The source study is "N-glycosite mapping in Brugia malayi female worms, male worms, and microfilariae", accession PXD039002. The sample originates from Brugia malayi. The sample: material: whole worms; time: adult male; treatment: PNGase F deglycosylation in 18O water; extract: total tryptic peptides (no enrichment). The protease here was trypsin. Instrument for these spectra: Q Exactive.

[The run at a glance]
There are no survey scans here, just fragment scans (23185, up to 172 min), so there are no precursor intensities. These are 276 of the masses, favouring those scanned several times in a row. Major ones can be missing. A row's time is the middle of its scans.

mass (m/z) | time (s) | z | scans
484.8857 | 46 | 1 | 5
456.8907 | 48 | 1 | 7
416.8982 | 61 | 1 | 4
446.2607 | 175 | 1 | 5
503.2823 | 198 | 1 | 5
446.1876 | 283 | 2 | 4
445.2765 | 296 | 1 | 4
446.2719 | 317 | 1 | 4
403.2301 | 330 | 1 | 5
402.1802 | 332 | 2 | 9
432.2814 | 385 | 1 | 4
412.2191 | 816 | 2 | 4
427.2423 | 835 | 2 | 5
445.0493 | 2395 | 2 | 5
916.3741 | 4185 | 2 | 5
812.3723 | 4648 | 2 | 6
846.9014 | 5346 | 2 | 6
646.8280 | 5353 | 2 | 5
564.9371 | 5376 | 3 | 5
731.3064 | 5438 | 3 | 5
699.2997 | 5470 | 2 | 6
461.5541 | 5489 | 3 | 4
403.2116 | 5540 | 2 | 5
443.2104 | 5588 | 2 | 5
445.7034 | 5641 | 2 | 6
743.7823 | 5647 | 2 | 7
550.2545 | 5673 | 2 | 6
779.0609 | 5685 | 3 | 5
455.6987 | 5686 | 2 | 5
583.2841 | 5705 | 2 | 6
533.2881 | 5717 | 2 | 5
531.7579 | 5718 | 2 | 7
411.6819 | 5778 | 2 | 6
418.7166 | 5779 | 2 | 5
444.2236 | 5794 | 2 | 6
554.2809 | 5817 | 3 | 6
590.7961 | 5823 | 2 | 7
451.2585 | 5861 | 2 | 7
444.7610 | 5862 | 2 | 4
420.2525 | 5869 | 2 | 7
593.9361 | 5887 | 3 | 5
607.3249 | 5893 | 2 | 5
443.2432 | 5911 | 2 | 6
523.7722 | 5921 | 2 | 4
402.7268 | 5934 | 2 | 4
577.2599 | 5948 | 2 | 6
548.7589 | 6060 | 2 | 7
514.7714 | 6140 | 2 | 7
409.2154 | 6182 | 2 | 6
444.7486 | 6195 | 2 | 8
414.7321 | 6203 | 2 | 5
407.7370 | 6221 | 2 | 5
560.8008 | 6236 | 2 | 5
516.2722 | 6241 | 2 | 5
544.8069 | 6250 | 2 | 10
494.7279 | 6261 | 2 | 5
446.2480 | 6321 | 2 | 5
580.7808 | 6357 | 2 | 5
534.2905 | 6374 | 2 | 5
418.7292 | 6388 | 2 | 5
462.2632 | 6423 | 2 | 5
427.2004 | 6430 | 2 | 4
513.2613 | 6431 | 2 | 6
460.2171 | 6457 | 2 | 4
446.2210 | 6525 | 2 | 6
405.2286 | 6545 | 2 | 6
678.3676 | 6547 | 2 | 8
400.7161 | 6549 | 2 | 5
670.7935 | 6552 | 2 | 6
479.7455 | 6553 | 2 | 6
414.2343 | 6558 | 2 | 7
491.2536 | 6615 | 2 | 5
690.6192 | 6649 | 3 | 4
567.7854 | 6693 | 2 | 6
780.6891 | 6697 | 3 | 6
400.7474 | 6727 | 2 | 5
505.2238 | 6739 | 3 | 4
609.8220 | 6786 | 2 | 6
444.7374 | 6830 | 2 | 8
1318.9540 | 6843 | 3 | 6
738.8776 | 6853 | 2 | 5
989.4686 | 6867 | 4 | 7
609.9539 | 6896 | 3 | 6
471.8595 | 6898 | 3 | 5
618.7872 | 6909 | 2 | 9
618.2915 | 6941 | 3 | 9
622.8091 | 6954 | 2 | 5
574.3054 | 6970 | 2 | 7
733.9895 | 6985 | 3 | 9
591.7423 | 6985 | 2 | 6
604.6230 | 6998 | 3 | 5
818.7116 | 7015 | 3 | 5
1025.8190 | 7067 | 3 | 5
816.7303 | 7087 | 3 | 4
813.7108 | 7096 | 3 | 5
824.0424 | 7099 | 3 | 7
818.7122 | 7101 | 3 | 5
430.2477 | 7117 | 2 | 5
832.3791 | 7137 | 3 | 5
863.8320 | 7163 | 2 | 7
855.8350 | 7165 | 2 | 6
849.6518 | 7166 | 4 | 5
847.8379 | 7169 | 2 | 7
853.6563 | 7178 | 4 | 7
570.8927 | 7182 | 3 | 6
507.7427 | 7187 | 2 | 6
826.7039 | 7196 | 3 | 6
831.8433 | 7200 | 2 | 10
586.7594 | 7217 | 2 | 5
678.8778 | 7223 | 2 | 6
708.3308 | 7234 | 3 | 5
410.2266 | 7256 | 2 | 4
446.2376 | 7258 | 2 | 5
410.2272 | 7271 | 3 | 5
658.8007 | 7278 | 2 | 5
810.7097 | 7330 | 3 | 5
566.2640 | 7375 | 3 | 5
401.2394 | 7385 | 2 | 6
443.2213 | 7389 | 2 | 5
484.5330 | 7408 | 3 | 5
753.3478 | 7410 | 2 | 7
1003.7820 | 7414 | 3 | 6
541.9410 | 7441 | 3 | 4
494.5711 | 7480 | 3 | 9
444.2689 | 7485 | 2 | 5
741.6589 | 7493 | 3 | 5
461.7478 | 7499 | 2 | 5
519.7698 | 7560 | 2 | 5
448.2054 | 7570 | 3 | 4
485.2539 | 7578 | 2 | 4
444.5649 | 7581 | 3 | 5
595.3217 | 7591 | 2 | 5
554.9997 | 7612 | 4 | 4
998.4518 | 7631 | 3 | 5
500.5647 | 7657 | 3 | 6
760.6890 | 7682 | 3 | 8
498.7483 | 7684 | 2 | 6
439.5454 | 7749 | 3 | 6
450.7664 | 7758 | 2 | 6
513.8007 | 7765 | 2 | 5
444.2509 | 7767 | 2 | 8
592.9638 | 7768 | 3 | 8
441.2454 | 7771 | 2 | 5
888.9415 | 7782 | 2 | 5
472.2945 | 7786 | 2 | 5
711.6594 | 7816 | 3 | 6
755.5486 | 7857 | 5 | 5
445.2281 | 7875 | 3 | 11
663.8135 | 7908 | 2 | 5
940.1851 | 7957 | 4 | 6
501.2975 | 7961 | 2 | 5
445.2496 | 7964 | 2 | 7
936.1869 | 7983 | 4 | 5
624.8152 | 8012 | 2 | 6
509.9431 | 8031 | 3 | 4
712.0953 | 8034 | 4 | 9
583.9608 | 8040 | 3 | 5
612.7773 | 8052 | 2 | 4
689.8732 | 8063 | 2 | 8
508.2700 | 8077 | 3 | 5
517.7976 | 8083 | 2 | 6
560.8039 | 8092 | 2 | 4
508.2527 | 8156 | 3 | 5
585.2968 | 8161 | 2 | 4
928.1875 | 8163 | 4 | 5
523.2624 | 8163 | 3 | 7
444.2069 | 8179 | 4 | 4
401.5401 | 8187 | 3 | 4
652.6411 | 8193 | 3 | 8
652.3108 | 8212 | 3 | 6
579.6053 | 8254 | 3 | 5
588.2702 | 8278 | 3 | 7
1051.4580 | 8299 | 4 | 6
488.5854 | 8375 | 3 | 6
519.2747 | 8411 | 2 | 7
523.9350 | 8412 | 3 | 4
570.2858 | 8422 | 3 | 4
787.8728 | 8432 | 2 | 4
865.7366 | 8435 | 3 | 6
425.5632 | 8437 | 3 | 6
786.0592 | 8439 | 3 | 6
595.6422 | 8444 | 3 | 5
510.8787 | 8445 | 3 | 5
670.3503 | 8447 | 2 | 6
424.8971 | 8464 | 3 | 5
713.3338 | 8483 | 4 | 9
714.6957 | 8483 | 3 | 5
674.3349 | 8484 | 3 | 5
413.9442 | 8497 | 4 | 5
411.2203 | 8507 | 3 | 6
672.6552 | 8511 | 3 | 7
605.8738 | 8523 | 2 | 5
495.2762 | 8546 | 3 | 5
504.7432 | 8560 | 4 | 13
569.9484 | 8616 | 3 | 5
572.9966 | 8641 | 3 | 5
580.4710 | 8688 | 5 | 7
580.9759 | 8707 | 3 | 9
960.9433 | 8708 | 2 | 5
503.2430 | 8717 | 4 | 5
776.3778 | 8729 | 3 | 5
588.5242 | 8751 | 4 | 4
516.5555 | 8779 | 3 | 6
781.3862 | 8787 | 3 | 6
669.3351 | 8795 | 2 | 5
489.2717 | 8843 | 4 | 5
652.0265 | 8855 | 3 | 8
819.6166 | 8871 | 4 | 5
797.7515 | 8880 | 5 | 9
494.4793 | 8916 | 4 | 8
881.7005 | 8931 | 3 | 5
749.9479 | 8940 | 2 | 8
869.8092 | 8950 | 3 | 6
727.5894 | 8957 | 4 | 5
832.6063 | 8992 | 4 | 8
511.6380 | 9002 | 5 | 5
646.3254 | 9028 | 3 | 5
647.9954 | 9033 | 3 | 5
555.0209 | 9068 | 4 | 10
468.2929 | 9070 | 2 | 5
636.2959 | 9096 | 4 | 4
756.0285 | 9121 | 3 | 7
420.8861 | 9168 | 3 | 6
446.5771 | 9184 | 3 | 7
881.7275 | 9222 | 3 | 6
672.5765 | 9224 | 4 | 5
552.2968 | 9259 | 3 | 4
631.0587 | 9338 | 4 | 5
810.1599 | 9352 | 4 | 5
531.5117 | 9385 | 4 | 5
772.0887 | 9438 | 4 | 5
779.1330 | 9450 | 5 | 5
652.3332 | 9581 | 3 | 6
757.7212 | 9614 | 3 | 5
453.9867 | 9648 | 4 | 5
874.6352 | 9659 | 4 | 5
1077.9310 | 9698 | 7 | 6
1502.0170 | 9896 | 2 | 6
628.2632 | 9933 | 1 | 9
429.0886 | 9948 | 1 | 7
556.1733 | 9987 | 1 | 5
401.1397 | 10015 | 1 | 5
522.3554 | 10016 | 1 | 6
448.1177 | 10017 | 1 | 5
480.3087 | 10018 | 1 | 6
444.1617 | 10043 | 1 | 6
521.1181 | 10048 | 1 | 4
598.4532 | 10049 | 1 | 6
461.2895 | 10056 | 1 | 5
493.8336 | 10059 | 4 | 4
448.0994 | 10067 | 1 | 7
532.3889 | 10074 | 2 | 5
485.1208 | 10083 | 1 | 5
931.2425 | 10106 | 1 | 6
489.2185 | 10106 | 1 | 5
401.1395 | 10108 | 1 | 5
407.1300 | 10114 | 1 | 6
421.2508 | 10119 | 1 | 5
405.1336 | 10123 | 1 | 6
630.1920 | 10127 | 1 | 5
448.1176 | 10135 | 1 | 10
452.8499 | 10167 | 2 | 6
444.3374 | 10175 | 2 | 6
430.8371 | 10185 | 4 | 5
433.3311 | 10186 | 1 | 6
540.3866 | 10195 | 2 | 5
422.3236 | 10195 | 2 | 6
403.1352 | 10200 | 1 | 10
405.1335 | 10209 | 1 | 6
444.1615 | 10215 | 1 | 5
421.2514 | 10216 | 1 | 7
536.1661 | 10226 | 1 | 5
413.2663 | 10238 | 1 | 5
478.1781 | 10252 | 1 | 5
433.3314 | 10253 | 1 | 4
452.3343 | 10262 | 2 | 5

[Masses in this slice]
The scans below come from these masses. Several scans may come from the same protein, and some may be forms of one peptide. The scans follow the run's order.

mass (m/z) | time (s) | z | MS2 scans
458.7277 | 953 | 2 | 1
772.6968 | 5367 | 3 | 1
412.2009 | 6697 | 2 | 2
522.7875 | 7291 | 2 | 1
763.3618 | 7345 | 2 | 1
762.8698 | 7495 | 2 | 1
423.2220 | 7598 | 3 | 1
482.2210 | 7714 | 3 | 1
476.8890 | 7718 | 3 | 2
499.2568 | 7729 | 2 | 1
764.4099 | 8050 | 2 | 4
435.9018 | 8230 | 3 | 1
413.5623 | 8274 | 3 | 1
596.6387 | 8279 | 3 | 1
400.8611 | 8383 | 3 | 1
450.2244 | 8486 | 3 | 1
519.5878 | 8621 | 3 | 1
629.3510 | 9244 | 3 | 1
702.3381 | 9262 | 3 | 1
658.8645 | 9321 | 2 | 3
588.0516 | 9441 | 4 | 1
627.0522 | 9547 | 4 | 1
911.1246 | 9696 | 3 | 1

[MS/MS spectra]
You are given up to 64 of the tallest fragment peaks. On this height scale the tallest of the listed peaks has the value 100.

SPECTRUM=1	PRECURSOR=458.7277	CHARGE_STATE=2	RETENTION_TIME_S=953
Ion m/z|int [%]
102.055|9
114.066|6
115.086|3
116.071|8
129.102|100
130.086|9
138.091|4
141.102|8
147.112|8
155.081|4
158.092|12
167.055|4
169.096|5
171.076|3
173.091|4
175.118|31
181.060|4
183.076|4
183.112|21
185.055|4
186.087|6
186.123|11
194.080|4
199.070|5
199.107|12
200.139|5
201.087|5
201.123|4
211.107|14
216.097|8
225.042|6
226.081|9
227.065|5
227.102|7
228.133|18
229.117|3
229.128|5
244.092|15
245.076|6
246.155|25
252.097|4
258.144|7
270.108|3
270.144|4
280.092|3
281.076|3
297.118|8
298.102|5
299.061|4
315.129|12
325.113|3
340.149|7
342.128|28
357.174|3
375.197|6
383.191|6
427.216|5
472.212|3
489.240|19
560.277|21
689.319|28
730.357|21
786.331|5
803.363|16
Sequences that fit: {"LNEANEAR": "confident, 99%"}
From: BMA-LMN-1, isoform c (Bma-lmn-1, A0A1I9G628)
Fragment ions: 102.055 is imm. E | 158.092 is y1-NH3 | 175.118 is y1 | 200.139 is a2 | 211.107 is b2-NH3 | 228.133 is b2 | 229.128 is y2-NH3 | 246.155 is y2 | 297.118 is internal-NEA-H2O | 315.129 is internal-NEA | 340.149 is b3-NH3 | 357.174 is b3 | 375.197 is y3 | 472.212 is y4-NH3 | 489.240 is y4 | 560.277 is y5 | 689.319 is y6 | 786.331 is y7-NH3 | 803.363 is y7

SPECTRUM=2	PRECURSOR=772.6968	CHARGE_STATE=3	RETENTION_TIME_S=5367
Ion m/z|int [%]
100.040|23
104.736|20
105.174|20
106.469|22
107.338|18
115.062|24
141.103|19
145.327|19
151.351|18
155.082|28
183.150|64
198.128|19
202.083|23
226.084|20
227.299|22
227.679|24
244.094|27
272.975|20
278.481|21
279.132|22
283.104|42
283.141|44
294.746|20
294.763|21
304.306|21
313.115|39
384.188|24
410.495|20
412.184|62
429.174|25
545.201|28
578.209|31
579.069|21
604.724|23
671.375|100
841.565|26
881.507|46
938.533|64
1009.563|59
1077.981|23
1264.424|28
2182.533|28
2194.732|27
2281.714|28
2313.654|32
Sequences that fit: no confident match

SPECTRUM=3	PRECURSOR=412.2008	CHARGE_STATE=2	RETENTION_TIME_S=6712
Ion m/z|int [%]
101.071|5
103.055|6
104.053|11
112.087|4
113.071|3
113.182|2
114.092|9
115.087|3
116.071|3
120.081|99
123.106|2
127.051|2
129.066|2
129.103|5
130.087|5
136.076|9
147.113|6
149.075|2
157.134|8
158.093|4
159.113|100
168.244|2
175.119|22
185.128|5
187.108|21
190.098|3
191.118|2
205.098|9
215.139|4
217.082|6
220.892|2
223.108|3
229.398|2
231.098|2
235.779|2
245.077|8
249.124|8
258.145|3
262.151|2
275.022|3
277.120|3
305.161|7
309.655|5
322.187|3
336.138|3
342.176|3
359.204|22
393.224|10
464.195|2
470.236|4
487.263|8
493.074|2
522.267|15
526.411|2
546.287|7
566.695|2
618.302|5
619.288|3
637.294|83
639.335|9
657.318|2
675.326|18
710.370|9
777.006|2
Sequences that fit: {"SVDEAFR": "fairly confident, 90%"}
From: Peroxiredoxin 1 (TSA1, P48822)
Fragment ions: 112.087 is imm. R-NH3 | 120.081 is imm. F | 158.093 is y1-NH3 | 159.113 is a2 | 175.119 is y1 | 187.108 is b2 | 217.082 is internal-DE-CO | 245.077 is internal-DE | 305.161 is y2-NH3 | 322.187 is y2 | 393.224 is y3 | 522.267 is y4 | 619.288 is y5-H2O | 637.294 is y5
Likely co-fragmented peptide: FGMQPSR, 2+, precursor 411.70. Ions: 205.098 is b2 | 262.151 is y2 | 336.138 is b3 | 359.204 is y3 | 464.195 is b4 | 487.263 is y4 | 618.302 is y5 | 675.326 is y6

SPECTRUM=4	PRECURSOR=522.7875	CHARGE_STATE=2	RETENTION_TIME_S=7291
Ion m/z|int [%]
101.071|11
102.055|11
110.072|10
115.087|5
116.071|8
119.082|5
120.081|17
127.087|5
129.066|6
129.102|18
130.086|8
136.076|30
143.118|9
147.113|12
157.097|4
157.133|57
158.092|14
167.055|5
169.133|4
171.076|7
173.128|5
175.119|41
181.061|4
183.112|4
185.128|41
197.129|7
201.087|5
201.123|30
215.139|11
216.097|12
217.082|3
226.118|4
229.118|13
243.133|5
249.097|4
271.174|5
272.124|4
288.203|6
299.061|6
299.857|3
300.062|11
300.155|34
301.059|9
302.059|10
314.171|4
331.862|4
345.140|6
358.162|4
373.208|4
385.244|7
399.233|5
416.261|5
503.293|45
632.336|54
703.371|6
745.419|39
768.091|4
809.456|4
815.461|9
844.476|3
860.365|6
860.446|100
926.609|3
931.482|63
Sequences that fit: {"IADLESQLR": "confident, 99%"}
From: BMA-LMN-1, isoform c (Bma-lmn-1, A0A1I9G628)
Fragment ions: 101.071 is imm. Q | 102.055 is imm. E | 157.133 is a2 | 158.092 is y1-NH3 | 175.119 is y1 | 185.128 is b2 | 201.123 is internal-DL-CO | 215.139 is internal-LE-CO | 216.097 is internal-SQ | 217.082 is internal-ES | 229.118 is internal-DL | 243.133 is internal-LE | 271.174 is y2-NH3 | 288.203 is y2 | 300.155 is b3 | 345.140 is internal-ESQ | 358.162 is internal-DLE | 399.233 is y3-NH3 | 416.261 is y3 | 503.293 is y4 | 632.336 is y5 | 745.419 is y6 | 860.446 is y7 | 931.482 is y8

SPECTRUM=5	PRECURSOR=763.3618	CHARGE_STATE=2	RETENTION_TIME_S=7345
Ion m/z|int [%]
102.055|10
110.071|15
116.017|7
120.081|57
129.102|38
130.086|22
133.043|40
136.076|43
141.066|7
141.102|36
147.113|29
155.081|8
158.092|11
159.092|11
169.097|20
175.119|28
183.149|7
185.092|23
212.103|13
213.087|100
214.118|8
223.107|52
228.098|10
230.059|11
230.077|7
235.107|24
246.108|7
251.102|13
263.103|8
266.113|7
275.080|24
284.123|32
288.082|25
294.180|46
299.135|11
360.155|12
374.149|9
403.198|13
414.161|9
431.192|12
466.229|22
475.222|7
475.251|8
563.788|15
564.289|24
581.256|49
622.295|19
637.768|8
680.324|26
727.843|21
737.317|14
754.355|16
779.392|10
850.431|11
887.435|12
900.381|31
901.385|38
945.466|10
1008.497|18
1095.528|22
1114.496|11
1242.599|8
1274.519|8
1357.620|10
Sequences that fit: {"APDFSGTAVVN[Deamidated]GDFK": "confident, 99%"}
From: Peroxiredoxin 1 (TSA1, P48822)
Fragment ions: 120.081 is imm. F | 129.102 is y1-H2O | 130.086 is y1-NH3 | 141.102 is a2 | 147.113 is y1 | 169.097 is b2 | 228.098 is internal-SGT-H2O | 246.108 is internal-SGT | 266.113 is b3-H2O | 284.123 is b3 | 288.082 is internal-N[Deamidated]GD | 294.180 is y2 | 360.155 is internal-PDF | 403.198 is a4 | 431.192 is b4 | 466.229 is y4 | 581.256 is y5 | 680.324 is y6 | 727.843 is y14^2 | 754.355 is precursor-H2O^2 | 779.392 is y7 | 850.431 is y8 | 945.466 is b10 | 1008.497 is y10 | 1095.528 is y11 | 1242.599 is y12 | 1357.620 is y13

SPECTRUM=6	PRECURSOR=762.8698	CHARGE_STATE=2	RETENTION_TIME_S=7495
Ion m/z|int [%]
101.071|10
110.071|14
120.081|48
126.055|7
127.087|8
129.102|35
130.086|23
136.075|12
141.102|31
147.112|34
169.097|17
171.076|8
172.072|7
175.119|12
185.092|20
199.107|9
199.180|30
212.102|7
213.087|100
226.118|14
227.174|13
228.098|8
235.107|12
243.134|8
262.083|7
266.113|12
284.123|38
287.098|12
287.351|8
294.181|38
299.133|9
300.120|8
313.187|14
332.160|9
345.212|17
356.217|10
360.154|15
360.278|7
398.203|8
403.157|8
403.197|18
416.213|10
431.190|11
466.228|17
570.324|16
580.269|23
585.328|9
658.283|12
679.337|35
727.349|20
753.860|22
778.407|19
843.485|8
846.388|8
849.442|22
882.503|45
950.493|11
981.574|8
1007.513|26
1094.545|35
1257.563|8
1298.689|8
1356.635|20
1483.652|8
Compared with scan 5, the neutral mass is about 0.98 Da lighter. The peaks in common include that scan's b2, b3, b4, y1, y2 and y4. Moved by the same mass: scan 5's y5 to 580.269, y6 to 679.337, y7 to 778.407, y8 to 849.442, y10 to 1007.513.
Sequences that fit: {"APDFSGTAVVNGDFK": "confident, 99%"}
From: Peroxiredoxin 1 (TSA1, P48822)
Fragment ions: 120.081 is imm. F | 129.102 is y1-H2O | 130.086 is y1-NH3 | 141.102 is a2 | 147.112 is y1 | 169.097 is b2 | 172.072 is internal-NG | 185.092 is internal-PD-CO | 213.087 is internal-PD | 235.107 is internal-FS | 266.113 is b3-H2O | 284.123 is b3 | 287.098 is internal-NGD | 294.181 is y2 | 313.187 is internal-VVN | 360.154 is internal-PDF | 403.197 is a4 | 431.190 is b4 | 466.228 is y4 | 580.269 is y5 | 658.283 is b7-H2O | 679.337 is y6 | 727.349 is y14^2 | 753.860 is precursor-H2O^2 | 778.407 is y7 | 846.388 is b9 | 849.442 is y8 | 950.493 is y9 | 1007.513 is y10 | 1094.545 is y11 | 1356.635 is y13

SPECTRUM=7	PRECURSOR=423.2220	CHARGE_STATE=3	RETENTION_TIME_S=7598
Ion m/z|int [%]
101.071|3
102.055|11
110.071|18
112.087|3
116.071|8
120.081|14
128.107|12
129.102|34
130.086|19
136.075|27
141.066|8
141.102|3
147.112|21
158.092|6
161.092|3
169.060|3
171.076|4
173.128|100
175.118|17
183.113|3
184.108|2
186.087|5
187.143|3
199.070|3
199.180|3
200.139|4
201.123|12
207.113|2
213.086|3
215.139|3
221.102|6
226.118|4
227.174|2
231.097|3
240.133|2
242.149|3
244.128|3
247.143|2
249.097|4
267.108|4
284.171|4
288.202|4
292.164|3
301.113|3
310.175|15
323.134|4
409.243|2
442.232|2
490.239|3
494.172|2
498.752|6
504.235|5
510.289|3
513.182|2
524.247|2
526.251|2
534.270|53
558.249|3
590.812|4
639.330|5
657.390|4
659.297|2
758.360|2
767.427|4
Sequences that fit: {"SIANDKETVYK": "confident, 99%"}
From: BMA-LMN-1, isoform c (Bma-lmn-1, A0A1I9G628)
Fragment ions: 102.055 is imm. E | 129.102 is y1-H2O | 130.086 is y1-NH3 | 136.075 is imm. Y | 147.112 is y1 | 158.092 is internal-AN-CO | 173.128 is a2 | 183.113 is b2-H2O | 186.087 is internal-AN | 201.123 is b2 | 213.086 is internal-ET-H2O | 231.097 is internal-ET | 244.128 is internal-DK | 292.164 is y2-H2O | 301.113 is internal-AND | 310.175 is y2 | 409.243 is y3 | 490.239 is y8-NH3^2 | 498.752 is y8^2 | 510.289 is y4 | 534.270 is y9^2 | 590.812 is y10^2 | 639.330 is y5 | 758.360 is b7 | 767.427 is y6

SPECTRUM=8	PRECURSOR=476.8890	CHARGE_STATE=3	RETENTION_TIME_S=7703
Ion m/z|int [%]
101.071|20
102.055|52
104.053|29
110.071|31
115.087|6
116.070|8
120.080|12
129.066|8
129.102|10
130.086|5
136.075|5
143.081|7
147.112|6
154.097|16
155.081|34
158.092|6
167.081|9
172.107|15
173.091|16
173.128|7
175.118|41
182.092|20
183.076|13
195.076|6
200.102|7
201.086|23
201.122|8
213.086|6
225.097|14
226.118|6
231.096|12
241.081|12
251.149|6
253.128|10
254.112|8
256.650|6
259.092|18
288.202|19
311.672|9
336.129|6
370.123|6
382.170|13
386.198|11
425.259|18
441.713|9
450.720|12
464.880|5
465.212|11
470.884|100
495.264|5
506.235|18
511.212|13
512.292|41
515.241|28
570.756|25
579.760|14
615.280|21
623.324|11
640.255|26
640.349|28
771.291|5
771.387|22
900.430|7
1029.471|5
Sequences that fit: {"QAAEEEMQSHLR": "confident, 99%"}
From: ATP synthase-coupling factor 6, mitochondrial (Bma-atp-4, A0A0J9XN77)
Fragment ions: 101.071 is a1 | 102.055 is imm. E | 104.053 is imm. M | 110.071 is imm. H | 115.087 is internal-AA-CO | 143.081 is internal-AA | 158.092 is y1-NH3 | 172.107 is a2 | 173.091 is internal-AE-CO | 175.118 is y1 | 182.092 is b2-H2O | 183.076 is b2-NH3 | 200.102 is b2 | 201.086 is internal-AE | 225.097 is internal-SH | 231.096 is internal-EE-CO | 241.081 is internal-EE-H2O | 251.149 is internal-HL | 253.128 is b3-H2O | 254.112 is b3-NH3 | 256.650 is y4^2 | 259.092 is internal-EE | 288.202 is y2 | 311.672 is y5-H2O^2 | 382.170 is b4-H2O | 386.198 is y6^2 | 425.259 is y3 | 441.713 is y7-H2O^2 | 450.720 is y7^2 | 470.884 is precursor-H2O^3 | 495.264 is y4-NH3 | 506.235 is y8-H2O^2 | 511.212 is b5-H2O | 512.292 is y4 | 515.241 is y8^2 | 570.756 is y9-H2O^2 | 579.760 is y9^2 | 615.280 is y10^2 | 623.324 is y5-NH3 | 640.255 is b6-H2O | 640.349 is y5 | 771.291 is b7-H2O | 771.387 is y6 | 900.430 is y7 | 1029.471 is y8

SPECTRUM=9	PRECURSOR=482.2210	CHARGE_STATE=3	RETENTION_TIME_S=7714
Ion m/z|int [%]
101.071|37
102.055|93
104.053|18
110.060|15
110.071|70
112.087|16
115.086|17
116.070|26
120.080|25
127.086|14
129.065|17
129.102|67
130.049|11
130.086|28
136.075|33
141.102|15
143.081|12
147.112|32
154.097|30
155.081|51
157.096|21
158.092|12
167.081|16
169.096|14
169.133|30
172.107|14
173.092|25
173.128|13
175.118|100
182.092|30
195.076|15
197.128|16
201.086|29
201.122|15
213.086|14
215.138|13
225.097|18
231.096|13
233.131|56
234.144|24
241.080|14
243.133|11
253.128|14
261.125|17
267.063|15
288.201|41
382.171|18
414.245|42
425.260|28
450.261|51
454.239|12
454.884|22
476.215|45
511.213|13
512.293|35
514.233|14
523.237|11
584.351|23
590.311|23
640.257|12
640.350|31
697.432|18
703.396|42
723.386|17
Relative to scan 8, this peptide measures about 16.00 Da heavier. The peaks in common include that scan's y1, y2, y3, y4 and y5. Shifted by that mass, divided by the ion's charge: scan 8's y8^2 to 523.237.
Sequences that fit: {"QAAEEEM[Oxidation]QSHLR": "confident, 99%"}
From: ATP synthase-coupling factor 6, mitochondrial (Bma-atp-4, A0A0J9XN77)
Fragment ions: 101.071 is a1 | 102.055 is imm. E | 104.053 is imm. M | 110.071 is imm. H | 112.087 is imm. R-NH3 | 158.092 is y1-NH3 | 172.107 is a2 | 175.118 is y1 | 182.092 is b2-H2O | 253.128 is b3-H2O | 288.201 is y2 | 382.171 is b4-H2O | 425.260 is y3 | 476.215 is precursor-H2O^3 | 511.213 is b5-H2O | 512.293 is y4 | 514.233 is y8-H2O^2 | 523.237 is y8^2 | 640.257 is b6-H2O | 640.350 is y5 | 723.386 is y6-CH4SO

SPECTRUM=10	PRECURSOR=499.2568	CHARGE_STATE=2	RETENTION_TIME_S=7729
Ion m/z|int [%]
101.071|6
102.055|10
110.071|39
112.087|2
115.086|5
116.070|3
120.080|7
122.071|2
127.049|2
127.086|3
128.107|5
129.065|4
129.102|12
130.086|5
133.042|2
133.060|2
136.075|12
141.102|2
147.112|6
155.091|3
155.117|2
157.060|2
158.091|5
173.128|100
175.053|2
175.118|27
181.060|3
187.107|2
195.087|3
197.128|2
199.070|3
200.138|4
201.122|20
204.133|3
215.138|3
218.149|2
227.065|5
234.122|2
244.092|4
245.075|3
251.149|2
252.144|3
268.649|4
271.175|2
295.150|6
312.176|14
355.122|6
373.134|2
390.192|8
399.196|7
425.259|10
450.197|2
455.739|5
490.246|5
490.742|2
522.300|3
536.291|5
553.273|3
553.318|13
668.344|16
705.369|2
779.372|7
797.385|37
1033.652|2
Sequences that fit: {"SLEDQLHR": "confident, 99%"}
From: ATP synthase-coupling factor 6, mitochondrial (Bma-atp-4, A0A0J9XN77)
Fragment ions: 101.071 is imm. Q | 102.055 is imm. E | 110.071 is imm. H | 112.087 is imm. R-NH3 | 158.091 is y1-NH3 | 173.128 is a2 | 175.118 is y1 | 201.122 is b2 | 227.065 is internal-ED-H2O | 244.092 is internal-DQ | 245.075 is internal-ED | 251.149 is internal-LH | 268.649 is y4-NH3^2 | 295.150 is y2-NH3 | 312.176 is y2 | 355.122 is internal-EDQ-H2O | 373.134 is internal-EDQ | 390.192 is y6-H2O^2 | 399.196 is y6^2 | 425.259 is y3 | 455.739 is y7^2 | 490.246 is precursor-H2O^2 | 490.742 is precursor-NH3^2 | 536.291 is y4-NH3 | 553.318 is y4 | 668.344 is y5 | 779.372 is y6-H2O | 797.385 is y6

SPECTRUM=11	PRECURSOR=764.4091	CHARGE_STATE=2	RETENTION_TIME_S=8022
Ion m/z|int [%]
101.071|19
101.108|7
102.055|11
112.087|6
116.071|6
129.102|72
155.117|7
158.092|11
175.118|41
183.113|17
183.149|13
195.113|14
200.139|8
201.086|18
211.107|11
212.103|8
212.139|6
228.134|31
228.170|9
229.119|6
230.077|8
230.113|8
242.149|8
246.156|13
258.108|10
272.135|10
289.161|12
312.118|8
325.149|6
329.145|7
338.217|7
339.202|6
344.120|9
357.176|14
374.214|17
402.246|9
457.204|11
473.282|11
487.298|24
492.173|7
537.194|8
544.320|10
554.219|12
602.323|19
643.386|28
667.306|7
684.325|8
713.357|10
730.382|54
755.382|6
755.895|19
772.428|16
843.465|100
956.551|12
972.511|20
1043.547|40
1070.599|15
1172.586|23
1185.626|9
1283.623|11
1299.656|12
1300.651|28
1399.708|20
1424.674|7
Sequences that fit: {"LNNDNLIQDLQAR selected as M+1": "fairly confident, 90%"}
From: BMA-LMN-1, isoform c (Bma-lmn-1, A0A1I9G628)
Fragment ions: 101.071 is imm. Q | 112.087 is imm. R-NH3 | 158.092 is y1-NH3 | 175.118 is y1 | 200.139 is a2 | 211.107 is b2-NH3 | 228.134 is b2 | 229.119 is internal-DL | 230.077 is internal-ND | 242.149 is internal-IQ | 246.156 is y2 | 325.149 is b3-NH3 | 344.120 is internal-NND | 357.176 is internal-IQD | 374.214 is y3 | 457.204 is b4 | 487.298 is y4 | 554.219 is b5-NH3 | 602.323 is y5 | 667.306 is b6-NH3 | 684.325 is b6 | 713.357 is y6-NH3 | 730.382 is y6 | 755.382 is precursor-NH3^2 | 843.465 is y7 | 956.551 is y8 | 1070.599 is y9 | 1185.626 is y10 | 1299.656 is y11 | 1300.651 is y11 iso1

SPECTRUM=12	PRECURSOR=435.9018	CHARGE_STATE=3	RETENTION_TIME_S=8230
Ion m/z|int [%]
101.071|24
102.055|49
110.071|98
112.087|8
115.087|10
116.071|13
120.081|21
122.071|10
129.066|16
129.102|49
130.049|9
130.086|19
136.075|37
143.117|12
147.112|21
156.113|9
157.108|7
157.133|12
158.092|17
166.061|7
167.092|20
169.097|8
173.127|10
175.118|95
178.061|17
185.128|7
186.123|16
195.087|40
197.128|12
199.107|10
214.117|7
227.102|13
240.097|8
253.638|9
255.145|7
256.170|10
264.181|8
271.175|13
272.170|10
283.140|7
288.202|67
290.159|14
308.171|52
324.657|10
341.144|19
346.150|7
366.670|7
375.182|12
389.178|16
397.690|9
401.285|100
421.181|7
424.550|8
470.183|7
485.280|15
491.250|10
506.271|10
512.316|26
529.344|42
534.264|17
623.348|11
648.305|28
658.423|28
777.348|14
Sequences that fit: {"LGHPENEQLIR": "confident, 99%"}
From: BTB domain-containing protein (Bm17741, A0A4E9FNQ6)
Fragment ions: 101.071 is imm. Q | 102.055 is imm. E | 110.071 is imm. H | 112.087 is imm. R-NH3 | 143.117 is a2 | 157.108 is y1-H2O | 158.092 is y1-NH3 | 167.092 is internal-GH-CO | 175.118 is y1 | 195.087 is internal-GH | 199.107 is internal-PE-CO | 227.102 is internal-PE | 271.175 is y2-NH3 | 288.202 is y2 | 290.159 is b3-H2O | 308.171 is b3 | 324.657 is b6^2 | 341.144 is internal-PEN | 389.178 is b7^2 | 401.285 is y3 | 421.181 is internal-GHPE | 470.183 is internal-PENE | 491.250 is y8-NH3^2 | 506.271 is a5 | 512.316 is y4-NH3 | 529.344 is y4 | 534.264 is b5 | 648.305 is b6 | 777.348 is b7

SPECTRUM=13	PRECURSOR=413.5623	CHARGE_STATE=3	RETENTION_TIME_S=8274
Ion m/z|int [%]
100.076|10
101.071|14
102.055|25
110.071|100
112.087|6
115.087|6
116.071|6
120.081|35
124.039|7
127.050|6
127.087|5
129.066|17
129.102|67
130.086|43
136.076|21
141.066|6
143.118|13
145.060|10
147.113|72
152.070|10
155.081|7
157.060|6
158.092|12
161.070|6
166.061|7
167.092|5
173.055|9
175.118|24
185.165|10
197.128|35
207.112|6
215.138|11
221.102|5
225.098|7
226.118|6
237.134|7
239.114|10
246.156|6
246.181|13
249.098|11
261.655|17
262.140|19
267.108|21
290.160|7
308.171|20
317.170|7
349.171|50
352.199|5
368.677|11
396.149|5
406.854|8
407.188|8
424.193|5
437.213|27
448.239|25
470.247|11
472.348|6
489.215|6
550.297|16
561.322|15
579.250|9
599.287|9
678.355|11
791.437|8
Sequences that fit: {"AVHEIQLVSDK": "confident, 99%"}
From: Bm2081 (bma-vgln-1, A0A0I9NA26)
Fragment ions: 101.071 is imm. Q | 102.055 is imm. E | 110.071 is imm. H | 129.102 is y1-H2O | 130.086 is y1-NH3 | 143.118 is a2 | 147.113 is y1 | 237.134 is internal-VH | 239.114 is internal-HE-CO | 249.098 is internal-HE-H2O | 262.140 is y2 | 267.108 is internal-HE | 290.160 is b3-H2O | 308.171 is b3 | 349.171 is y3 | 437.213 is b4 | 448.239 is y4 | 550.297 is b5 | 561.322 is y5 | 678.355 is b6 | 791.437 is b7

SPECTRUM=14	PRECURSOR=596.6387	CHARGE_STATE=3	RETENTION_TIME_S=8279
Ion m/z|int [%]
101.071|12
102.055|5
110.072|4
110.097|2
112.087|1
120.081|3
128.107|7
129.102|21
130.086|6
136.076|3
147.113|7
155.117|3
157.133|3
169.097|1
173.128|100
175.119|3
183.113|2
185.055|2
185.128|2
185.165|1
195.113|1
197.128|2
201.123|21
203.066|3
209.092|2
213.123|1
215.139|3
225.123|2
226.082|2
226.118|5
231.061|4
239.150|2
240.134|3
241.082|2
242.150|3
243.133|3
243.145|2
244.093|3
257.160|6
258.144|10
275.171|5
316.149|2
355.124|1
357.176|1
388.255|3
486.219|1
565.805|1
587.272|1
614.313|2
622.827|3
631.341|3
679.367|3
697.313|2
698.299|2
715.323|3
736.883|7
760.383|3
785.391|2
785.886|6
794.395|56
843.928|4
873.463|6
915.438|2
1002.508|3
Sequences that fit: {"TVDDLNKELENEIQK": "confident, 99%"}
From: ATP synthase-coupling factor 6, mitochondrial (Bma-atp-4, A0A0J9XN77)
Fragment ions: 101.071 is imm. Q | 102.055 is imm. E | 129.102 is y1-H2O | 130.086 is y1-NH3 | 147.113 is y1 | 173.128 is a2 | 183.113 is b2-H2O | 201.123 is b2 | 203.066 is internal-DD-CO | 215.139 is internal-EL-CO | 225.123 is internal-EL-H2O | 226.082 is internal-EN-H2O | 231.061 is internal-DD | 242.150 is internal-IQ | 243.133 is internal-EL | 243.145 is internal-NK | 244.093 is internal-EN | 257.160 is y2-H2O | 258.144 is y2-NH3 | 275.171 is y2 | 316.149 is b3 | 357.176 is internal-LEN | 388.255 is y3 | 486.219 is internal-ELEN | 565.805 is y9^2 | 614.313 is y5-NH3 | 622.827 is y10^2 | 631.341 is y5 | 679.367 is y11^2 | 736.883 is y12^2 | 760.383 is y6 | 785.391 is y13-H2O^2 | 785.886 is y13-NH3^2 | 794.395 is y13^2 | 843.928 is y14^2 | 873.463 is y7 | 915.438 is b8 | 1002.508 is y8

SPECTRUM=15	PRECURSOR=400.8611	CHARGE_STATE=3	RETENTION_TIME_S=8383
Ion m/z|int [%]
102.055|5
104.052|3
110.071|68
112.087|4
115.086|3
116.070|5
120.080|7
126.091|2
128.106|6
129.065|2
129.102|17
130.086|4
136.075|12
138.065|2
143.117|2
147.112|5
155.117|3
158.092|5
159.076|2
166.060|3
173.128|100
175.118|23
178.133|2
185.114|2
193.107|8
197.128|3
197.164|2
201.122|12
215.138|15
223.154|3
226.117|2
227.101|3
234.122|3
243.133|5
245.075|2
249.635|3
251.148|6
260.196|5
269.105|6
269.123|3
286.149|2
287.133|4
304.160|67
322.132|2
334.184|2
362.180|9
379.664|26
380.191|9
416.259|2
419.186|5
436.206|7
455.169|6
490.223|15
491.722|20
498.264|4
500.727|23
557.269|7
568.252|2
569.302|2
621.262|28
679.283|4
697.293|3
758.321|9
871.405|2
Sequences that fit: {"SLELHMADER": "confident, 99%"}
From: Bm7553 (Bm7553, A0A0K0JSV6)
Fragment ions: 102.055 is imm. E | 104.052 is imm. M | 110.071 is imm. H | 112.087 is imm. R-NH3 | 158.092 is y1-NH3 | 173.128 is a2 | 175.118 is y1 | 201.122 is b2 | 215.138 is internal-LE-CO | 223.154 is internal-LH-CO | 243.133 is internal-LE | 245.075 is internal-DE | 251.148 is internal-LH | 269.105 is internal-HM | 286.149 is y2-H2O | 287.133 is y2-NH3 | 304.160 is y2 | 362.180 is internal-ELH-H2O | 379.664 is y6^2 | 380.191 is internal-ELH | 419.186 is y3 | 436.206 is y7^2 | 455.169 is internal-HMAD | 490.223 is y4 | 491.722 is y8-H2O^2 | 500.727 is y8^2 | 557.269 is y9^2 | 621.262 is y5 | 758.321 is y6 | 871.405 is y7

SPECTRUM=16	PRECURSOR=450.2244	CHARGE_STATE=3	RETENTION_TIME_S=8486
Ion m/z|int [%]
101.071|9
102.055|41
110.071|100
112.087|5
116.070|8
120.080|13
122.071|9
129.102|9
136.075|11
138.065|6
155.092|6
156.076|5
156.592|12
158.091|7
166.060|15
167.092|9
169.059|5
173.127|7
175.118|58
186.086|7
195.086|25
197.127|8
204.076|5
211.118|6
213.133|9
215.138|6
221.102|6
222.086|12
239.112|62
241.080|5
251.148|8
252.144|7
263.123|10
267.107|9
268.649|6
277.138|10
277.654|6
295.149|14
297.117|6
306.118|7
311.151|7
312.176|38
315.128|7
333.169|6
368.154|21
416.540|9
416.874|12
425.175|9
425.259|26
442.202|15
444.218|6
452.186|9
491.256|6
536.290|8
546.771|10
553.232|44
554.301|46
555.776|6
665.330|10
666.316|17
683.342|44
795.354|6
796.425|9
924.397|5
Sequences that fit: {"THEGQLEEIHR": "confident, 99%"}
From: BMA-LMN-1, isoform c (Bma-lmn-1, A0A1I9G628)
Fragment ions: 101.071 is imm. Q | 102.055 is imm. E | 110.071 is imm. H | 112.087 is imm. R-NH3 | 156.592 is y2^2 | 158.091 is y1-NH3 | 175.118 is y1 | 186.086 is internal-GQ | 211.118 is a2 | 213.133 is y3^2 | 221.102 is b2-H2O | 239.112 is b2 | 251.148 is internal-IH | 267.107 is internal-HE | 268.649 is y4-H2O^2 | 277.654 is y4^2 | 295.149 is y2-NH3 | 297.117 is internal-EGQ-H2O | 312.176 is y2 | 315.128 is internal-EGQ | 333.169 is y5-H2O^2 | 368.154 is b3 | 416.540 is y10^3 | 416.874 is y10^3 iso1 | 425.175 is b4 | 425.259 is y3 | 444.218 is precursor-H2O^3 | 452.186 is internal-HEGQ | 491.256 is y8^2 | 536.290 is y4-H2O | 546.771 is y9-H2O^2 | 553.232 is b5 | 554.301 is y4 | 555.776 is y9^2 | 665.330 is y5-H2O | 666.316 is b6 | 683.342 is y5 | 795.354 is b7 | 796.425 is y6 | 924.397 is b8

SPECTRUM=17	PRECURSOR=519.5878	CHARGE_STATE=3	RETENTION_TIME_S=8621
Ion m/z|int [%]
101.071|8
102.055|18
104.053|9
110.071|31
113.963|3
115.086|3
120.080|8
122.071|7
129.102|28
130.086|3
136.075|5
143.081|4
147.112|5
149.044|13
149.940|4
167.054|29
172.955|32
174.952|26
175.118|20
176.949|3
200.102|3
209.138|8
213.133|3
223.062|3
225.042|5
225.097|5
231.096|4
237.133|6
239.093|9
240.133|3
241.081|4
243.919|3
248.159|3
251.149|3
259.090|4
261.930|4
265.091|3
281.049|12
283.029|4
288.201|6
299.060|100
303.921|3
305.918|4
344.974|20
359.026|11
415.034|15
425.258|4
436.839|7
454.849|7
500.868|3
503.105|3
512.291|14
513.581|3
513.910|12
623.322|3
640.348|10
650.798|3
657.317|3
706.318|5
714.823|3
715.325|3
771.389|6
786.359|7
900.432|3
Against scan 8, this peptide measures about 128.10 Da heavier. The peaks in common include scan 8's y1, y2, y3, y4, y5, y6 and y7.
Sequences that fit: {"KQAAEEEMQSHLR": "confident, 99%"}
From: ATP synthase-coupling factor 6, mitochondrial (Bma-atp-4, A0A0J9XN77)
Fragment ions: 101.071 is imm. Q | 102.055 is imm. E | 104.053 is imm. M | 110.071 is imm. H | 120.080 is b2-H2O^2 | 175.118 is y1 | 213.133 is y3^2 | 240.133 is b2-NH3 | 288.201 is y2 | 425.258 is y3 | 512.291 is y4 | 513.581 is precursor-H2O^3 | 513.910 is precursor-NH3^3 | 623.322 is y5-NH3 | 640.348 is y5 | 650.798 is y11^2 | 657.317 is b6 | 706.318 is y12-NH3^2 | 714.823 is y12^2 | 715.325 is y12^2 iso1 | 771.389 is y6 | 786.359 is b7 | 900.432 is y7

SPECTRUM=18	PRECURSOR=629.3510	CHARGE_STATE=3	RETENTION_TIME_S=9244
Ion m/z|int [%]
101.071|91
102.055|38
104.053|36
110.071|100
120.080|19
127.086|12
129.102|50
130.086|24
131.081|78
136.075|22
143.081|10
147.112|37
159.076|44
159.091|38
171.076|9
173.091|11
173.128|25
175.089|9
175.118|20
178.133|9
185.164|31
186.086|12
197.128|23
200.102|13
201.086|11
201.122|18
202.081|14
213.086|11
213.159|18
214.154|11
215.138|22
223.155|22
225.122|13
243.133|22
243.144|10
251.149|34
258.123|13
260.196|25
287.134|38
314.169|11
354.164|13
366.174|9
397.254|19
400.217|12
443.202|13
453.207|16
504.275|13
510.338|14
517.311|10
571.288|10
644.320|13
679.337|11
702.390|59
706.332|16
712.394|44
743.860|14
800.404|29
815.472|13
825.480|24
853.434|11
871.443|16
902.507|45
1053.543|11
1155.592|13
Sequences that fit: {"LVNKGEETISIGQWAIK": "confident, 99%"}
From: BMA-LMN-1, isoform c (Bma-lmn-1, A0A1I9G628)
Fragment ions: 101.071 is imm. Q | 102.055 is imm. E | 129.102 is y1-H2O | 130.086 is y1-NH3 | 147.112 is y1 | 159.091 is imm. W | 185.164 is a2 | 213.159 is b2 | 260.196 is y2 | 443.202 is internal-GQWA | 517.311 is y4 | 702.390 is y6 | 815.472 is y7 | 853.434 is b8-H2O | 871.443 is b8 | 902.507 is y8 | 1053.543 is b10-H2O
Likely co-fragmented peptide: SAQLEAMSNELSDLHIK, 3+, precursor 629.32. Ions: 159.076 is b2 | 287.134 is b3 | 397.254 is y3 | 400.217 is b4 | 510.338 is y4 | 712.394 is y6 | 825.480 is y7 | 1155.592 is y10

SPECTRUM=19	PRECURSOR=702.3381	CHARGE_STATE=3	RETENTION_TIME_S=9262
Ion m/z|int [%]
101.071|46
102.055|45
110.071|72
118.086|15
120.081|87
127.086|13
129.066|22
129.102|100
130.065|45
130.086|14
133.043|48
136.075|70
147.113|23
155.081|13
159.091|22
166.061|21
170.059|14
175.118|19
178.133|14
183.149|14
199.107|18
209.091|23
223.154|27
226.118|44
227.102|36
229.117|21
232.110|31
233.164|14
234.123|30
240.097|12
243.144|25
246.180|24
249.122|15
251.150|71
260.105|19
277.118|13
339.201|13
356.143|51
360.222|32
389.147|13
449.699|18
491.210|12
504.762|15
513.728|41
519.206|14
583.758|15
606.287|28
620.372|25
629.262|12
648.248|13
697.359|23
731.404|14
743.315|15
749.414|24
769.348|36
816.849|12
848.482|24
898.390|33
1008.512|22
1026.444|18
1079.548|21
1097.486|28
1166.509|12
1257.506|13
Sequences that fit: {"LHPEEYEQAC[Carbamidomethyl]VEFLNKV": "confident, 99%"}
From: Bm5995 (Bm5995, A0A0H5S346)
Fragment ions: 101.071 is imm. Q | 102.055 is imm. E | 110.071 is imm. H | 118.086 is y1 | 120.081 is imm. F | 133.043 is imm. C(cam) | 136.075 is imm. Y | 199.107 is internal-PE-CO | 209.091 is internal-PE-H2O | 223.154 is a2 | 227.102 is internal-PE | 229.117 is internal-VE | 232.110 is internal-C[Carbamidomethyl]V-CO | 243.144 is internal-NK | 246.180 is y2 | 249.122 is internal-EF-CO | 251.150 is b2 | 260.105 is internal-C[Carbamidomethyl]V | 277.118 is internal-EF | 356.143 is internal-PEE | 360.222 is y3 | 389.147 is internal-C[Carbamidomethyl]VE | 449.699 is b7^2 | 504.762 is y8^2 | 513.728 is b8^2 | 519.206 is internal-PEEY | 606.287 is b5 | 620.372 is y5 | 629.262 is b10^2 | 648.248 is internal-PEEYE | 731.404 is y6-H2O | 743.315 is b12^2 | 749.414 is y6 | 769.348 is b6 | 816.849 is b13^2 | 848.482 is y7 | 898.390 is b7 | 1008.512 is y8 | 1026.444 is b8 | 1079.548 is y9 | 1097.486 is b9 | 1257.506 is b10

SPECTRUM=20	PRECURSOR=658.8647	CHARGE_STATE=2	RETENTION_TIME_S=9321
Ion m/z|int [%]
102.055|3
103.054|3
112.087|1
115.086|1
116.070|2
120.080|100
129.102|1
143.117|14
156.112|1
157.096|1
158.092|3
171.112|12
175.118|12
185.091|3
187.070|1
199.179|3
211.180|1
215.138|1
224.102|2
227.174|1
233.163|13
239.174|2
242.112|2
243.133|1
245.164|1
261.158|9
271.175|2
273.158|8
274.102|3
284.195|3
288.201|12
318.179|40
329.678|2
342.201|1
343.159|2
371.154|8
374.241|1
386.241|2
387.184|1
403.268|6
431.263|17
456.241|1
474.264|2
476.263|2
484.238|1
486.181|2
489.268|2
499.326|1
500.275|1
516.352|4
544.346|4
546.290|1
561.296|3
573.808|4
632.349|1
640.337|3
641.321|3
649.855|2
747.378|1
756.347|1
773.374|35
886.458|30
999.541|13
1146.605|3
Sequences that fit: {"GLFLIDPSGEIR": "confident, 99%"}
From: Peroxiredoxin 1 (TSA1, P48822)
Fragment ions: 102.055 is imm. E | 112.087 is imm. R-NH3 | 120.080 is imm. F | 143.117 is a2 | 157.096 is internal-PS-CO | 158.092 is y1-NH3 | 171.112 is b2 | 175.118 is y1 | 185.091 is internal-PS | 187.070 is internal-GE | 199.179 is internal-LI-CO | 215.138 is internal-EI-CO | 224.102 is internal-PSG-H2O | 227.174 is internal-LI | 233.163 is internal-LF-CO | 242.112 is internal-PSG | 243.133 is internal-EI | 261.158 is internal-LF | 271.175 is y2-NH3 | 274.102 is internal-SGE | 288.201 is y2 | 318.179 is b3 | 329.678 is y6^2 | 342.201 is internal-LID | 371.154 is internal-PSGE | 374.241 is internal-LFL | 387.184 is internal-SGEI | 403.268 is a4 | 431.263 is b4 | 474.264 is y4 | 484.238 is internal-PSGEI | 489.268 is internal-FLID | 500.275 is y9^2 | 516.352 is a5 | 544.346 is b5 | 561.296 is y5 | 573.808 is y10^2 | 640.337 is y6-H2O | 641.321 is y6-NH3 | 649.855 is precursor-H2O^2 | 756.347 is y7-NH3 | 773.374 is y7 | 886.458 is y8 | 999.541 is y9 | 1146.605 is y10

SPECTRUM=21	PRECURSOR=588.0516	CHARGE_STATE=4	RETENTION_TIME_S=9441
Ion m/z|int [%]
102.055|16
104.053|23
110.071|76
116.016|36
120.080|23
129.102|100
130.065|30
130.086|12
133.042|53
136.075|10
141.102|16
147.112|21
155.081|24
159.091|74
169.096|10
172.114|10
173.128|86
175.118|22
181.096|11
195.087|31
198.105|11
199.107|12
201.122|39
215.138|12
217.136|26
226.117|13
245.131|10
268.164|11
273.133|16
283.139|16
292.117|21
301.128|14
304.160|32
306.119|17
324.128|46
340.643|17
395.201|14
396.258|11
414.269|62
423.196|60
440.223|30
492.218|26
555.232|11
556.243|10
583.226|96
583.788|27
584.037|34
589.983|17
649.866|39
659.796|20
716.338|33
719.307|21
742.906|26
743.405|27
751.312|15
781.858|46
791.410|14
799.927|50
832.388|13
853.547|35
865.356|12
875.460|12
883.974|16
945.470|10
Sequences that fit: {"HGEVC[Carbamidomethyl]PANWSDDKPTIKPGIK": "fairly confident, 90%"}
From: Peroxiredoxin 1 (TSA1, P48822)
Fragment ions: 102.055 is imm. E | 110.071 is imm. H | 129.102 is y1-H2O | 130.086 is y1-NH3 | 133.042 is imm. C(cam) | 141.102 is internal-PA-CO | 147.112 is y1 | 155.081 is internal-PG | 159.091 is imm. W | 169.096 is internal-PA | 181.096 is internal-PT-H2O | 195.087 is b2 | 199.107 is internal-PT | 215.138 is internal-TI | 268.164 is internal-PGI | 273.133 is internal-NW-CO | 283.139 is internal-PAN | 292.117 is b5^2 | 301.128 is internal-NW | 306.119 is b3-H2O | 324.128 is b3 | 340.643 is b6^2 | 395.201 is a4 | 396.258 is y4-H2O | 414.269 is y4 | 423.196 is b4 | 555.232 is a5 | 583.226 is b5 | 583.788 is precursor-NH3^4 | 584.037 is precursor-NH3^4 iso1 | 649.866 is y12^2 | 742.906 is y13^2 | 743.405 is y13^2 iso1 | 751.312 is b7 | 791.410 is y14-NH3^2 | 799.927 is y14^2 | 853.547 is y8 | 865.356 is b8 | 875.460 is y16-NH3^2 | 883.974 is y16^2

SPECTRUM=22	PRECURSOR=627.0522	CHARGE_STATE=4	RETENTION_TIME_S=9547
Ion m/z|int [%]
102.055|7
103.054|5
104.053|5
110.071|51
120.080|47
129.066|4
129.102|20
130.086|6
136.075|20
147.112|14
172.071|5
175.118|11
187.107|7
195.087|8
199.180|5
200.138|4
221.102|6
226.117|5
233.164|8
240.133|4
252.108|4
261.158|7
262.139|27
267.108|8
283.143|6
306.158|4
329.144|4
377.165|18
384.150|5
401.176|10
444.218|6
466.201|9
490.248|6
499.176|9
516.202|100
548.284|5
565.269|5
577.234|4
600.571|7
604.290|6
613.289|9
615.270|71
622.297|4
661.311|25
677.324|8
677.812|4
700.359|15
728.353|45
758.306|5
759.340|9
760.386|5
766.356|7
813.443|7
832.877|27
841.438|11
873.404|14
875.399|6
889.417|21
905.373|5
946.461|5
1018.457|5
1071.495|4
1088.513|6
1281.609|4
Sequences that fit: {"REDDVILFYEHGGVDVGNIDDK": "confident, 99%"}
From: ATP-citrate synthase (Bm1778, A0A0J9Y927)
Fragment ions: 102.055 is imm. E | 110.071 is imm. H | 120.080 is imm. F | 129.102 is y1-H2O | 130.086 is y1-NH3 | 136.075 is imm. Y | 147.112 is y1 | 172.071 is internal-GN | 195.087 is internal-HG | 233.164 is internal-LF-CO | 252.108 is internal-HGG | 261.158 is internal-LF | 262.139 is y2 | 267.108 is internal-EH | 329.144 is internal-GGVD | 377.165 is y3 | 384.150 is b3-NH3 | 401.176 is b3 | 490.248 is y4 | 499.176 is b4-NH3 | 516.202 is b4 | 577.234 is internal-FYEH | 604.290 is y5 | 613.289 is y12^2 | 615.270 is b5 | 661.311 is y6 | 677.812 is y13^2 | 700.359 is a6 | 728.353 is b6 | 759.340 is y14^2 | 760.386 is y7 | 766.356 is b13^2 | 813.443 is a7 | 832.877 is y15^2 | 841.438 is b7 | 873.404 is b15^2 | 875.399 is y8 | 889.417 is y16^2 | 1071.495 is y11-NH3 | 1088.513 is y11

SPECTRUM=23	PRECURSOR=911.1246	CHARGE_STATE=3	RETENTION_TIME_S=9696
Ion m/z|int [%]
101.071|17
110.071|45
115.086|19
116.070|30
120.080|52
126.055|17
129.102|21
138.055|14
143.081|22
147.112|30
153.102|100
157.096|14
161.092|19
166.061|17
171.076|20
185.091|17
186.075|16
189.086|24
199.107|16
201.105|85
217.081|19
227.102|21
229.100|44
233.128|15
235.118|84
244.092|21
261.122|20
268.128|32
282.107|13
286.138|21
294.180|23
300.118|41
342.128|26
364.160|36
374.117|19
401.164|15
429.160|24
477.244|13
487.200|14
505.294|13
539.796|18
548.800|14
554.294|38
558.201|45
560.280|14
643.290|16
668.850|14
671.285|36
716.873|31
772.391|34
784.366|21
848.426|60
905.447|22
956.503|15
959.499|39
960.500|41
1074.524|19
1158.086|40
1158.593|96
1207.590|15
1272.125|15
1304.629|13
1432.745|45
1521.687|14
Sequences that fit: {"STPMPSDEELIVPHEITLSTPYFK": "fairly confident, 90%"}
From: Bm6811 (Bm6811, A0A0J9Y0U2)
Fragment ions: 110.071 is imm. H | 120.080 is imm. F | 129.102 is y1-H2O | 147.112 is y1 | 161.092 is a2 | 171.076 is b2-H2O | 189.086 is b2 | 268.128 is b3-H2O | 282.107 is internal-PSD-H2O | 286.138 is b3 | 294.180 is y2 | 300.118 is internal-PSD | 364.160 is internal-PHE | 374.117 is internal-DEE | 429.160 is internal-PSDE | 477.244 is internal-PHEI | 487.200 is internal-DEEL | 554.294 is y4 | 558.201 is internal-PSDEE | 671.285 is internal-PSDEEL | 716.873 is y12^2 | 848.426 is y22^3 | 905.447 is precursor-NH3^3 | 956.503 is y8 | 1158.086 is y20^2 | 1158.593 is y20^2 iso1 | 1272.125 is y22^2 | 1432.745 is y12

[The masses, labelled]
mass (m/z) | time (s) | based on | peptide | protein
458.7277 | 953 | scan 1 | LNEANEAR | Bma-lmn-1
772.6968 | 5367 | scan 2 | no label | -
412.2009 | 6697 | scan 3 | SVDEAFR | TSA1
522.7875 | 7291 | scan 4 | IADLESQLR | Bma-lmn-1
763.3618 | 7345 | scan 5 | APDFSGTAVVN[Deamidated]GDFK | TSA1
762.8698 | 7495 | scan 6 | APDFSGTAVVNGDFK | TSA1
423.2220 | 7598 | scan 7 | SIANDKETVYK | Bma-lmn-1
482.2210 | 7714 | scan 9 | QAAEEEM[Oxidation]QSHLR | Bma-atp-4
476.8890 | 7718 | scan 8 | QAAEEEMQSHLR | Bma-atp-4
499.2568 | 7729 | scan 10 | SLEDQLHR | Bma-atp-4
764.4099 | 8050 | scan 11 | LNNDNLIQDLQAR selected as M+1 | Bma-lmn-1
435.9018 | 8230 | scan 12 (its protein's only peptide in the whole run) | LGHPENEQLIR | BTB domain-containing protein (A0A4E9FNQ6) (rests on one peptide)
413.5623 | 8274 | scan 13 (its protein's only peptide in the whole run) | AVHEIQLVSDK | bma-vgln-1 (rests on one peptide)
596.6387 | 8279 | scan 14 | TVDDLNKELENEIQK | Bma-atp-4
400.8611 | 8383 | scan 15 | SLELHMADER | Bm7553 (A0A0K0JSV6)
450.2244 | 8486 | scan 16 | THEGQLEEIHR | Bma-lmn-1
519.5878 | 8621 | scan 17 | KQAAEEEMQSHLR | Bma-atp-4
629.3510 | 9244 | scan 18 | LVNKGEETISIGQWAIK | Bma-lmn-1
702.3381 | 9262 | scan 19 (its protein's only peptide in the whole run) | LHPEEYEQAC[Carbamidomethyl]VEFLNKV | Bm5995 (A0A0H5S346) (rests on one peptide)
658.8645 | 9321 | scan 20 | GLFLIDPSGEIR | TSA1
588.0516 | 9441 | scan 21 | HGEVC[Carbamidomethyl]PANWSDDKPTIKPGIK | TSA1
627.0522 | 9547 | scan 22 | REDDVILFYEHGGVDVGNIDDK | ATP-citrate synthase (A0A0J9Y927)
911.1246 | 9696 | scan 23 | STPMPSDEELIVPHEITLSTPYFK | Bm6811 (A0A0J9Y0U2)

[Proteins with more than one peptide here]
- Scans 1, 4, 7, 11, 16 and 18: 6 peptides of BMA-LMN-1, isoform c (Bma-lmn-1, A0A1I9G628). These scans cover residues 160-172, 235-245, 296-303, 341-349 and 487-514 of its 598 residues.
- Scans 3, 5, 6, 20 and 21: 4 peptides of Peroxiredoxin 1 (TSA1, P48822). These scans cover residues 39-53, 156-167, 179-185 and 196-216 of its 229 residues.
- Scans 8, 9, 10, 14 and 17: 4 peptides of ATP synthase-coupling factor 6, mitochondrial (Bma-atp-4, A0A0J9XN77). These scans cover residues 86-93, 131-145 and 153-165 of its 169 residues.